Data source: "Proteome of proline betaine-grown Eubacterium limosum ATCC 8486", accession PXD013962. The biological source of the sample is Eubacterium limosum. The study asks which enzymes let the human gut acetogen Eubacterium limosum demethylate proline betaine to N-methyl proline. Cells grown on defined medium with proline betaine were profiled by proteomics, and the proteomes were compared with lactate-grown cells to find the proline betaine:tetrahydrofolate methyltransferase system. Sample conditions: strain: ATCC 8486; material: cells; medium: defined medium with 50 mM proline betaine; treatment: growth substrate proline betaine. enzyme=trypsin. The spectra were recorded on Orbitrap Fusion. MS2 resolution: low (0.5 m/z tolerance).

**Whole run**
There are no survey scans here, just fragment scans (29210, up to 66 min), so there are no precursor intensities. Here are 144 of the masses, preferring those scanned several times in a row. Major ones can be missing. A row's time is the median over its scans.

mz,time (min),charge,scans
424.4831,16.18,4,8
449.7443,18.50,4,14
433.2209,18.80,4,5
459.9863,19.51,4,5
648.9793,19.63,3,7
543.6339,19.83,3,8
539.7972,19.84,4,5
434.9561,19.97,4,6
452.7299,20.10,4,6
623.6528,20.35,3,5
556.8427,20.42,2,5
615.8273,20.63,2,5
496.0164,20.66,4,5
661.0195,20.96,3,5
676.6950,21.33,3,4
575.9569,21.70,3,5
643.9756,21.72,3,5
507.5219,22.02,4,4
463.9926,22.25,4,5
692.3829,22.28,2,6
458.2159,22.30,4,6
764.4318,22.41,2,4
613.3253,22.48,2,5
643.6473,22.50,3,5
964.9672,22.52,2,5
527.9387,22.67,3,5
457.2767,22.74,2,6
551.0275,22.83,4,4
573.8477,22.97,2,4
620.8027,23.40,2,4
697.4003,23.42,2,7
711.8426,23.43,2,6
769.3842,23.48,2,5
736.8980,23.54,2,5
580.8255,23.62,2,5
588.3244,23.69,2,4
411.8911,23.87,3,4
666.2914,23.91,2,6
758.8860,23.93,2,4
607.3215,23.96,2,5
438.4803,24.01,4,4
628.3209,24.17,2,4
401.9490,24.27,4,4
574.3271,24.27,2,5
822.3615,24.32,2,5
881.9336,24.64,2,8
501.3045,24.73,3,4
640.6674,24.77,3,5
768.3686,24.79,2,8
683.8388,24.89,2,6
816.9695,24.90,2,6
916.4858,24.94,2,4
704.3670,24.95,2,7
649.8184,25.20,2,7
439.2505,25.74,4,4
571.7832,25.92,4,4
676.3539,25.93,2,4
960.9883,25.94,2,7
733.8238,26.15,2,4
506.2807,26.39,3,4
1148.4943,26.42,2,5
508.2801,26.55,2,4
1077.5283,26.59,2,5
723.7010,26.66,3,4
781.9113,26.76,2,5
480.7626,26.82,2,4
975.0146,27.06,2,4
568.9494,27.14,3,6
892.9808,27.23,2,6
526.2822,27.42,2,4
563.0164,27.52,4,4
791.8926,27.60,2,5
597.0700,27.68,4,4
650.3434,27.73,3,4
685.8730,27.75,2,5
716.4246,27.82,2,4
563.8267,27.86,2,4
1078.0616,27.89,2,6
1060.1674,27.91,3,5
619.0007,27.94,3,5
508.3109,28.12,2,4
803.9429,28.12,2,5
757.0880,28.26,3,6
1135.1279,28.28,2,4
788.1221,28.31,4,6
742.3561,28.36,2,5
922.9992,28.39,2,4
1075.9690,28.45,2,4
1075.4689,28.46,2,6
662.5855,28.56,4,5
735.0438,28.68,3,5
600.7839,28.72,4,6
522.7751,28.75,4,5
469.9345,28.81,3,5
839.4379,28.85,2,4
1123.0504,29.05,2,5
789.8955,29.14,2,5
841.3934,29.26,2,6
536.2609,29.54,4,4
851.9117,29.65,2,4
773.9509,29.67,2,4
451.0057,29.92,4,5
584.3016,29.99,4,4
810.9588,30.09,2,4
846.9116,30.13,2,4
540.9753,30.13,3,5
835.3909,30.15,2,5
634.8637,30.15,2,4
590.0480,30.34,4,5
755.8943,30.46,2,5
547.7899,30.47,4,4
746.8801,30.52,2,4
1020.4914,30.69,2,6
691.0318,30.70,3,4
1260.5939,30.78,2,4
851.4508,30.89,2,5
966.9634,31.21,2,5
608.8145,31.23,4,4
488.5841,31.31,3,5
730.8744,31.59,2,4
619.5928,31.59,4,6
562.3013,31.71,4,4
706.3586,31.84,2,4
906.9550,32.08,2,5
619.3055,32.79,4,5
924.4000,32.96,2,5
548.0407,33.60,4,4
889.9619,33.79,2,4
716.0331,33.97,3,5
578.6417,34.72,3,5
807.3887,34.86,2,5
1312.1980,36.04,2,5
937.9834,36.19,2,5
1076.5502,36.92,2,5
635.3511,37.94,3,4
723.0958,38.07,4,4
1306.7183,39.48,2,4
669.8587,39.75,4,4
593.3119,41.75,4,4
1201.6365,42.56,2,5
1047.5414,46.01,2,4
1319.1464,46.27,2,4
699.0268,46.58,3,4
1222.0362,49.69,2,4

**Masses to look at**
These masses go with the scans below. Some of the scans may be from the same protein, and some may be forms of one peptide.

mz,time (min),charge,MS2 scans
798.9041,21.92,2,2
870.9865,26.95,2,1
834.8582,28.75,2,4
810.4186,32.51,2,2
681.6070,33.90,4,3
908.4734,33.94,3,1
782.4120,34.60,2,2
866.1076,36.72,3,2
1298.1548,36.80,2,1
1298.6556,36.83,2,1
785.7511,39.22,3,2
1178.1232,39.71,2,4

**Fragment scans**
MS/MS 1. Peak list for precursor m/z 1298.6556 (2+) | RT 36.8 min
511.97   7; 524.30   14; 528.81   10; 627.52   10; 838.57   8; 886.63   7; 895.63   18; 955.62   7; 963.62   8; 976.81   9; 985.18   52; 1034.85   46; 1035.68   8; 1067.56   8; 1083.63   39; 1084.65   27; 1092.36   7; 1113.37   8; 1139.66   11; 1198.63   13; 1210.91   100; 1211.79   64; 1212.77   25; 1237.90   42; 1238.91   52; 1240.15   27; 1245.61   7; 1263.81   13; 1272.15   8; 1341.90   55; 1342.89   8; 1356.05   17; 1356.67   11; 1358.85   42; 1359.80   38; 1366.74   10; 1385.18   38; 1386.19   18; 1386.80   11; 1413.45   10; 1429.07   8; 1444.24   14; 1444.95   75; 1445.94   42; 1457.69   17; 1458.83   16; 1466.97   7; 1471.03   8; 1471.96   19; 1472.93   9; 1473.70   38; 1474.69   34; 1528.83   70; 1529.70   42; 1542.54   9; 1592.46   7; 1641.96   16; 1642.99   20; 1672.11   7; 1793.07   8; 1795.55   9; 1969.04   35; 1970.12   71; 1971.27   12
Peak identities: 524.30 (y4); 627.52 (b6); 838.57 (y7); 895.63 (y8); 985.18 (y18^2); 1034.85 (y19^2); 1067.56 (b10); 1083.63 (y10); 1084.65 (y10 M+1); 1092.36 (y20^2); 1139.66 (y21-H2O^2); 1198.63 (y11); 1237.90 (b12); 1358.85 (y12); 1359.80 (y12 M+1); 1457.69 (y13); 1458.83 (y13 M+1); 1528.83 (y14); 1529.70 (y14 M+1); 1641.96 (y15); 1642.99 (y15 M+1); 1969.04 (y18)
Best candidate: AVEIDVPMVIAVC(cam)DMGGNTVLVHR picked at isotope +1
Estimated confidence: 0.99
From: DNA polymerase III subunit delta (B2M23_15980, A0AAC9QWA2)

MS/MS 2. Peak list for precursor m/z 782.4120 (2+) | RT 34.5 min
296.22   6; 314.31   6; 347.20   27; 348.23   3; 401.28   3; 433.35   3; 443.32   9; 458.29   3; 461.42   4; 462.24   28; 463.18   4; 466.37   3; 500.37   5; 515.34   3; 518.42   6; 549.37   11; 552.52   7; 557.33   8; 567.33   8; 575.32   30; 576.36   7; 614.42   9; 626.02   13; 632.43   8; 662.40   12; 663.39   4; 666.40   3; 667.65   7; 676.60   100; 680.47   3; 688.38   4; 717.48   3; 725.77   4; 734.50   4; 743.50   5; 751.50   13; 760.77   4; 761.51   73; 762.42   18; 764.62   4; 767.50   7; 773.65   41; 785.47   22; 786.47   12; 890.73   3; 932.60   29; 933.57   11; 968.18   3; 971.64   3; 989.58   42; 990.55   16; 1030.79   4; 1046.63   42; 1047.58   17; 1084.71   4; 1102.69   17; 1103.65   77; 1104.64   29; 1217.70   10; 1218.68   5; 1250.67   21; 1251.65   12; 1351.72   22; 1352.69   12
Peak identities: 296.22 (b3-H2O); 314.31 (b3); 347.20 (y3); 433.35 (a4); 443.32 (b4-H2O); 461.42 (b4); 462.24 (y4); 463.18 (y4 M+1); 500.37 (b5-H2O); 518.42 (b5); 552.52 (y11^2); 575.32 (y5 or b6); 614.42 (b7-H2O); 626.02 (y12^2); 632.43 (b7); 676.60 (y13^2); 688.38 (y6); 751.50 (a8); 761.51 (b8-H2O); 762.42 (b8-H2O M+1); 767.50 (y7-H2O); 773.65 (parent-H2O^2); 785.47 (y7); 786.47 (y7 M+1); 932.60 (y8); 933.57 (y8 M+1); 989.58 (y9); 990.55 (y9 M+1); 1046.63 (y10); 1047.58 (y10 M+1); 1084.71 (b11-H2O); 1102.69 (b11); 1103.65 (y11); 1104.64 (y11 M+1); 1217.70 (b12); 1218.68 (b12 M+1); 1250.67 (y12); 1251.65 (y12 M+1); 1351.72 (y13); 1352.69 (y13 M+1)
Best candidate: IVTFGGGFPIIDGDR
Estimated confidence: 0.99
From: DNA polymerase III subunit delta (B2M23_15980, A0AAC9QWA2)

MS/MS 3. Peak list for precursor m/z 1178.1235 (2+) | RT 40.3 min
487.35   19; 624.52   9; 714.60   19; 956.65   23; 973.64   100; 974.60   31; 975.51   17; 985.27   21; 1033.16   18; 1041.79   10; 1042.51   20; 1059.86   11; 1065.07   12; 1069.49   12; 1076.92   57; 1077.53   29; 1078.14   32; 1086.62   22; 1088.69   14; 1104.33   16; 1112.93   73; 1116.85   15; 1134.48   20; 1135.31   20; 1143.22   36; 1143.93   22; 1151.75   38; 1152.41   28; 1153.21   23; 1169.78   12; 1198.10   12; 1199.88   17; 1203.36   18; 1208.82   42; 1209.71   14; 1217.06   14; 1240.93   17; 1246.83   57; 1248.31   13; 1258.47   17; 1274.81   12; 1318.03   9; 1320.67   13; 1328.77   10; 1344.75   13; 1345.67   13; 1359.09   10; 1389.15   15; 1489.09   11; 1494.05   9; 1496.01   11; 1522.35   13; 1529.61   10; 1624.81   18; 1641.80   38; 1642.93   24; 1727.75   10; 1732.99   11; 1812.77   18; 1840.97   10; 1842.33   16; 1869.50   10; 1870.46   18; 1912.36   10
Peak identities: 624.52 (b7); 714.60 (y8); 1344.75 (y14); 1345.67 (y14 M+1); 1641.80 (b18); 1642.93 (b18 M+1); 1840.97 (b20)
Best candidate: IIGAIGVSGGSVAEDESVAQAGLAAL
Estimated confidence: 0.60
From: DNA polymerase III subunit delta (B2M23_15980, A0AAC9QWA2), if the peptide is right

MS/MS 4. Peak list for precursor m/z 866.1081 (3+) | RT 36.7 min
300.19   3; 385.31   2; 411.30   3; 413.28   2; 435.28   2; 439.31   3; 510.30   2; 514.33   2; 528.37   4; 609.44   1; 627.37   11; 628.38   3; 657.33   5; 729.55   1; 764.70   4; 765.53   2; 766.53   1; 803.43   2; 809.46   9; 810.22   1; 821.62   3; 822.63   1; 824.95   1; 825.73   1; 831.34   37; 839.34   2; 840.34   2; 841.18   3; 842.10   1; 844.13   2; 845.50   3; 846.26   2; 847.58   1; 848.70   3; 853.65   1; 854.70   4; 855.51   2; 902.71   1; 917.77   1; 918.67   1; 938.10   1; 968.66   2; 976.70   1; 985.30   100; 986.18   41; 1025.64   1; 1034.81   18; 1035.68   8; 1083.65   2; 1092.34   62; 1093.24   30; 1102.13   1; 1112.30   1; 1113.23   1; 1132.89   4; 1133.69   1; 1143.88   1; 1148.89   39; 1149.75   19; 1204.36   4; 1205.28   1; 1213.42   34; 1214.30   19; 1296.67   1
Peak identities: 300.19 (b3); 411.30 (y3); 413.28 (b4); 528.37 (b5); 627.37 (b6); 628.38 (b6 M+1); 657.33 (y18^3); 809.46 (y22^3); 985.30 (y18^2); 1034.81 (y19^2); 1083.65 (y10); 1092.34 (y20^2); 1148.89 (y21^2); 1204.36 (y22-H2O^2); 1213.42 (y22^2)
Best candidate: AVEIDVPMVIAVC(cam)DMGGNTVLVHR picked at isotope +1
Estimated confidence: 0.90
From: DNA polymerase III subunit delta (B2M23_15980, A0AAC9QWA2)

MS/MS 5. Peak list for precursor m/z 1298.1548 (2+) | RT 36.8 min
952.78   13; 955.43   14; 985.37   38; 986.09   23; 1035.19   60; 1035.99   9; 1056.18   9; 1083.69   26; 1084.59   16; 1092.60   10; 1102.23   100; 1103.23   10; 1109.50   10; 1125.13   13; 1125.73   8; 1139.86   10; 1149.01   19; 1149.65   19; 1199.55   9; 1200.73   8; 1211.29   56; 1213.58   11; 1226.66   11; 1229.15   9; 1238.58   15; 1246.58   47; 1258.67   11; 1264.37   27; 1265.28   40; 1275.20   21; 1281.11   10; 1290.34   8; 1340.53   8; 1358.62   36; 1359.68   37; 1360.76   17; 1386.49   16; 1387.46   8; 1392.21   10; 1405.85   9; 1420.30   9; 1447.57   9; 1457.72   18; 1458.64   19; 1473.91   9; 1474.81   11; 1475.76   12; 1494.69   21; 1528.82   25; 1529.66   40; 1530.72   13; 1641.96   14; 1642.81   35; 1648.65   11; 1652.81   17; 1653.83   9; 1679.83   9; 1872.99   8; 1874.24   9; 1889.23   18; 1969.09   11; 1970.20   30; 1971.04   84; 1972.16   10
Peak identities: 952.78 (y9); 985.37 (y18^2); 1083.69 (y10); 1084.59 (y10 M+1); 1211.29 (b23^2); 1358.62 (y12); 1359.68 (y12 M+1); 1457.72 (y13); 1458.64 (y13 M+1); 1494.69 (b14-H2O); 1528.82 (y14); 1641.96 (y15); 1969.09 (y18)
Best candidate: AVEIDVPMVIAVC(cam)DMGGNTVLVHR
Estimated confidence: 0.90
From: DNA polymerase III subunit delta (B2M23_15980, A0AAC9QWA2)

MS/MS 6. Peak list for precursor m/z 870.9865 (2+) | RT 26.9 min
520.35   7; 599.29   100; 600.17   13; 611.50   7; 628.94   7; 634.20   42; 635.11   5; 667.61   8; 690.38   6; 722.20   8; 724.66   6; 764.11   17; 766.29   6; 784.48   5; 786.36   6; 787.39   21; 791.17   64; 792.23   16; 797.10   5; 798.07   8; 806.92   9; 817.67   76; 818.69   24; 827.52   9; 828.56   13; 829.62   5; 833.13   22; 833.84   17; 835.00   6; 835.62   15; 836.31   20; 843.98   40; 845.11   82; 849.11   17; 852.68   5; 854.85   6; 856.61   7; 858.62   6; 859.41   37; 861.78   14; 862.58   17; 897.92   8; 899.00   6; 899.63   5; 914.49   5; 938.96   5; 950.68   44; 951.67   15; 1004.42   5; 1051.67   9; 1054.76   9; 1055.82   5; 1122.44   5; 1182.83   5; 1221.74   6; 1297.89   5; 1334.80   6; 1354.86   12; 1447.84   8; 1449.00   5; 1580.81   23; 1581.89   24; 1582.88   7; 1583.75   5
Peak identities: nothing assigned
Best candidate: not identified

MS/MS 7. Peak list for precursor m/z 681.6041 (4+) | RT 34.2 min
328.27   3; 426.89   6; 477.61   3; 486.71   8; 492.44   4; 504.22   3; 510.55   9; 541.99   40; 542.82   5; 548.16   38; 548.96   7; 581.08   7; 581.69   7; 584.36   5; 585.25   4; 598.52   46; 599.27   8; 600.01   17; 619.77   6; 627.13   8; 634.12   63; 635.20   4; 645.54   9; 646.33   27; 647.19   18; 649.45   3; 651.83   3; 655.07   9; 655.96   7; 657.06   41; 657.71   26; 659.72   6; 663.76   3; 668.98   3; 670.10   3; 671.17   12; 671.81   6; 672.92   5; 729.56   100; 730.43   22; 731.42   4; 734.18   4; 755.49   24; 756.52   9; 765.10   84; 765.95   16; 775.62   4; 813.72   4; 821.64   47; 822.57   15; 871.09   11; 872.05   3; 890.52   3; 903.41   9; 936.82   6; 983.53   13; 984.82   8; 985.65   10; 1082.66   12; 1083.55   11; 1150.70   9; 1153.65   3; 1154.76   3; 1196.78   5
Peak identities: 426.89 (b8^2); 486.71 (y13^3); 492.44 (b9^2); 510.55 (y14^3); 541.99 (b10^2); 548.16 (y15^3); 598.52 (b11^2); 600.01 (y11^2); 634.12 (b12^2); 657.06 (y18^3); 729.56 (y13^2); 755.49 (b7); 756.52 (b7 M+1); 765.10 (y14^2); 821.64 (y15^2); 871.09 (y16^2); 983.53 (b9); 984.82 (y18^2); 1082.66 (b10)
Best candidate: KAVEIDVPMVIAVC(cam)DMGGNTVLVHR
Estimated confidence: 0.90
From: DNA polymerase III subunit delta (B2M23_15980, A0AAC9QWA2)

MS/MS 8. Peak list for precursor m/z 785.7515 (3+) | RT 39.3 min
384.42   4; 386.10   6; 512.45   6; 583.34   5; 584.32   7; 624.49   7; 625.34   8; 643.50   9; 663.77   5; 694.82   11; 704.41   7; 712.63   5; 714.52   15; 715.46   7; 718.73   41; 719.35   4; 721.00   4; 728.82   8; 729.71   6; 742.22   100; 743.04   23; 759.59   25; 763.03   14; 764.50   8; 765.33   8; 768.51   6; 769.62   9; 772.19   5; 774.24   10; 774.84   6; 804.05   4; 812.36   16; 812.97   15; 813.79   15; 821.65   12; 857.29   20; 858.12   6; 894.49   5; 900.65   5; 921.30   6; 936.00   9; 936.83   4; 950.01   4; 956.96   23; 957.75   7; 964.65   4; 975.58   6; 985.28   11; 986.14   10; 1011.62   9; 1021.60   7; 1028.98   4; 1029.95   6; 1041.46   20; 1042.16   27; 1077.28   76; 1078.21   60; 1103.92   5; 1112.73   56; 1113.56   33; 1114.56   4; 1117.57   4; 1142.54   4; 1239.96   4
Peak identities: 624.49 (b7); 625.34 (y7-H2O); 643.50 (y7); 714.52 (y8); 715.46 (y8 M+1); 763.03 (b17-H2O^2); 768.51 (b9); 772.19 (b17^2); 813.79 (y9); 821.65 (b18^2); 857.29 (b19^2); 894.49 (b11-H2O); 900.65 (y10); 921.30 (b20^2); 956.96 (b21^2); 985.28 (b22^2); 1011.62 (b12 or y11-H2O); 1041.46 (b23^2); 1077.28 (b24^2); 1112.73 (b25^2)
Best candidate: IIGAIGVSGGSVAEDESVAQAGLAAL
Estimated confidence: 0.90
From: DNA polymerase III subunit delta (B2M23_15980, A0AAC9QWA2)

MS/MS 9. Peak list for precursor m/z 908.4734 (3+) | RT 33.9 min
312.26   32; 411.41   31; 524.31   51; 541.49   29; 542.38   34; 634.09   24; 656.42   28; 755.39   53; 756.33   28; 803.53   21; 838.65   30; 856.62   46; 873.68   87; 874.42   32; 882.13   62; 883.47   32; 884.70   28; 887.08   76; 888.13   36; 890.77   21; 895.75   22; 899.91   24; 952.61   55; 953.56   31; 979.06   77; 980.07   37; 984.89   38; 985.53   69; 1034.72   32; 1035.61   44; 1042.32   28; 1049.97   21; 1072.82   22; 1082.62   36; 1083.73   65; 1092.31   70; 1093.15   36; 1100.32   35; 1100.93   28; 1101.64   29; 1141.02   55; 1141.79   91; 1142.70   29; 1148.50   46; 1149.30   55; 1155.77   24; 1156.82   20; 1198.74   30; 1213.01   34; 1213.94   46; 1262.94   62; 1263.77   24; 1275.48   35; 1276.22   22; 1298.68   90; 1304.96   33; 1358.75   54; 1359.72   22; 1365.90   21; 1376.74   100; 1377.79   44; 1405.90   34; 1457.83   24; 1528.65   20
The same neutral mass as scan 7, at another charge and at about the same time. Shared peaks include scan 7's b7, b10, b12^2 and y18^2.
Peak identities: 312.26 (y2); 411.41 (y3); 524.31 (y4); 541.49 (b5); 634.09 (b12^2); 656.42 (b6); 755.39 (b7); 756.33 (b7 M+1); 838.65 (y7); 895.75 (y8); 952.61 (y9); 953.56 (y9 M+1); 984.89 (y18^2); 1034.72 (y19^2); 1042.32 (b20-H2O^2); 1082.62 (b10); 1083.73 (y10); 1092.31 (y20^2); 1100.93 (b21^2); 1198.74 (y11); 1213.01 (y22^2); 1262.94 (y23^2); 1275.48 (b24^2); 1358.75 (y12); 1359.72 (y12 M+1); 1365.90 (b13); 1457.83 (y13); 1528.65 (y14)
Best candidate: KAVEIDVPMVIAVC(cam)DMGGNTVLVHR
Estimated confidence: 0.99
From: DNA polymerase III subunit delta (B2M23_15980, A0AAC9QWA2)

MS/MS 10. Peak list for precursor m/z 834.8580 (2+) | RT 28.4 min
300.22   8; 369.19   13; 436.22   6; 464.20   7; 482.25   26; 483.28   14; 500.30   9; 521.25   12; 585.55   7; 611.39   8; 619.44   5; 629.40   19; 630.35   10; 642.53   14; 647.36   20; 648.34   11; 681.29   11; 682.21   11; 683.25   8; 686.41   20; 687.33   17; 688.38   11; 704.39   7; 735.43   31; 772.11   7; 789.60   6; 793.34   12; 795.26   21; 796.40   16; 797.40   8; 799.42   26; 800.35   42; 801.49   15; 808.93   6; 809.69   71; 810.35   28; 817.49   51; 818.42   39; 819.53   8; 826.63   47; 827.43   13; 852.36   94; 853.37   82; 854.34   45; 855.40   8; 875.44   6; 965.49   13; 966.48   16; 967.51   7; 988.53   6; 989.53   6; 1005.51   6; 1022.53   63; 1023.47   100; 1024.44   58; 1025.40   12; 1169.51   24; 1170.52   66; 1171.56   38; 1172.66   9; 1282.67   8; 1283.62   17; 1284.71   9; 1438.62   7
Peak identities: 369.19 (b4-H2O); 482.25 (b5-H2O); 500.30 (b5); 521.25 (y4); 585.55 (y10^2); 619.44 (a6); 629.40 (b6-H2O); 630.35 (b6-H2O M+1); 647.36 (b6); 681.29 (y5); 686.41 (b7-H2O); 704.39 (b7); 789.60 (a8); 795.26 (y6); 799.42 (b8-H2O); 817.49 (b8); 852.36 (y7); 965.49 (y8); 988.53 (b10); 1005.51 (y9-NH3); 1022.53 (y9); 1169.51 (y10); 1282.67 (y11)
Best candidate: EAGELFGLGNC(cam)C(cam)EGR
Estimated confidence: 0.99
From: DNA polymerase III subunit delta (B2M23_15980, A0AAC9QWA2)

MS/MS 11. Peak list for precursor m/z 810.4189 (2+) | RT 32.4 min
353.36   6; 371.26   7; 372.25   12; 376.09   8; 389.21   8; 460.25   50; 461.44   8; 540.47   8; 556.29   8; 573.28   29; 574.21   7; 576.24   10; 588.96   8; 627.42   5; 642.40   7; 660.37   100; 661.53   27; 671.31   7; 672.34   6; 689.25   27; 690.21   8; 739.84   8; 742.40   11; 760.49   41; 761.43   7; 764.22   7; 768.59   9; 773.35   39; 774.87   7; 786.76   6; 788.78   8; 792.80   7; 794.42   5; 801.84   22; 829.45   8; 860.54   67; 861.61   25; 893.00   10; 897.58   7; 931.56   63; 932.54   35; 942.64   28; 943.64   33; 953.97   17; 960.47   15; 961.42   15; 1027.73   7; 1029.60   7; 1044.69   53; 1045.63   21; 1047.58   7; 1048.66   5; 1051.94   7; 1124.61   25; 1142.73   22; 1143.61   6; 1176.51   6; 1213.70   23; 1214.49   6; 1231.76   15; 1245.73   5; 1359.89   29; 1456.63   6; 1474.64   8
Peak identities: 371.26 (y3-H2O); 372.25 (y3-NH3); 376.09 (b3); 389.21 (y3); 460.25 (y4); 461.44 (y4 M+1); 556.29 (y5-NH3); 573.28 (y5); 574.21 (y5 M+1); 576.24 (b5); 642.40 (y6-H2O); 660.37 (y6); 661.53 (y6 M+1); 671.31 (b6-H2O); 689.25 (b6); 690.21 (b6 M+1); 742.40 (b7-H2O); 760.49 (b7); 761.43 (b7 M+1); 773.35 (y7); 829.45 (b8-H2O); 860.54 (y8); 861.61 (y8 M+1); 931.56 (y9); 932.54 (y9 M+1); 942.64 (b9-H2O); 960.47 (b9); 1027.73 (y10-NH3); 1029.60 (b10-H2O); 1044.69 (y10); 1045.63 (y10 M+1); 1047.58 (b10); 1048.66 (b10 M+1); 1142.73 (b11-H2O); 1143.61 (b11-H2O M+1); 1213.70 (b12-H2O); 1231.76 (b12); 1359.89 (y13 or b13); 1456.63 (b14-NH3)
Best candidate: MEDSLLASISIAQNK
Estimated confidence: 0.99
From: DNA polymerase III subunit delta (B2M23_15980, A0AAC9QWA2)

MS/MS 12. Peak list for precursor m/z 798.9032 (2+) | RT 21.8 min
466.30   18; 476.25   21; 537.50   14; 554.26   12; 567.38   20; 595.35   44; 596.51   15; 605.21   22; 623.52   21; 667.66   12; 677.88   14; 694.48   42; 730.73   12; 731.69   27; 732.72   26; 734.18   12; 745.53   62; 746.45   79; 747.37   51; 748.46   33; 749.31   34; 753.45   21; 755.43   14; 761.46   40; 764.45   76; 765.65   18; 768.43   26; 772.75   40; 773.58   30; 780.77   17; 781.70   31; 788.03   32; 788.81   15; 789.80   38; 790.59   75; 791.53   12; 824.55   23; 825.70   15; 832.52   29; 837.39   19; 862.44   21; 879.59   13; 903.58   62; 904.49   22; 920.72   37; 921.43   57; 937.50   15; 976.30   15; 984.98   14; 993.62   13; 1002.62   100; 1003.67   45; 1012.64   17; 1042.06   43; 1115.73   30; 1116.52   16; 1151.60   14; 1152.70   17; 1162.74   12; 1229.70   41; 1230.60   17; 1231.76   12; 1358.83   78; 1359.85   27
Peak identities: 476.25 (y5); 567.38 (a5); 595.35 (b5); 596.51 (b5 M+1); 694.48 (b6); 789.80 (parent-H2O^2); 832.52 (y8); 862.44 (b8-NH3); 879.59 (b8); 903.58 (y9); 904.49 (y9 M+1); 1002.62 (y10); 1003.67 (y10 M+1); 1115.73 (y11); 1229.70 (y12); 1230.60 (y12 M+1); 1358.83 (y13); 1359.85 (y13 M+1)
Best candidate: THENIVANIEGGNTK
Estimated confidence: 0.99
From: YDG domain-containing protein (B2M23_07790, A0AAC9QTK2)

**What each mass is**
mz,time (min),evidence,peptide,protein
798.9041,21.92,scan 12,THENIVANIEGGNTK,YDG domain-containing protein (A0AAC9QTK2)
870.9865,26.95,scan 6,unknown,-
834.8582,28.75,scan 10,EAGELFGLGNC(cam)C(cam)EGR,DNA polymerase III subunit delta (A0AAC9QWA2)
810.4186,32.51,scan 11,MEDSLLASISIAQNK,DNA polymerase III subunit delta (A0AAC9QWA2)
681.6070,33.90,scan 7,KAVEIDVPMVIAVC(cam)DMGGNTVLVHR,DNA polymerase III subunit delta (A0AAC9QWA2)
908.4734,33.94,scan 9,KAVEIDVPMVIAVC(cam)DMGGNTVLVHR,DNA polymerase III subunit delta (A0AAC9QWA2)
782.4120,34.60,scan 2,IVTFGGGFPIIDGDR,DNA polymerase III subunit delta (A0AAC9QWA2)
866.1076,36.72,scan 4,AVEIDVPMVIAVC(cam)DMGGNTVLVHR picked at isotope +1,DNA polymerase III subunit delta (A0AAC9QWA2)
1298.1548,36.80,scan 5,AVEIDVPMVIAVC(cam)DMGGNTVLVHR,DNA polymerase III subunit delta (A0AAC9QWA2)
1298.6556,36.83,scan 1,AVEIDVPMVIAVC(cam)DMGGNTVLVHR picked at isotope +1,DNA polymerase III subunit delta (A0AAC9QWA2)
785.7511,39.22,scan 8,IIGAIGVSGGSVAEDESVAQAGLAAL,DNA polymerase III subunit delta (A0AAC9QWA2)
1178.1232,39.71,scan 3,IIGAIGVSGGSVAEDESVAQAGLAAL (uncertain),"DNA polymerase III subunit delta (A0AAC9QWA2), if the peptide is right"

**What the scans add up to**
- Scans 1, 2, 4, 5, 7, 8, 9, 10 and 11: 6 peptides of DNA polymerase III subunit delta (B2M23_15980, A0AAC9QWA2). These scans cover residues 21-60 and 80-135 of its 135 residues. Scan 3 may belong here too.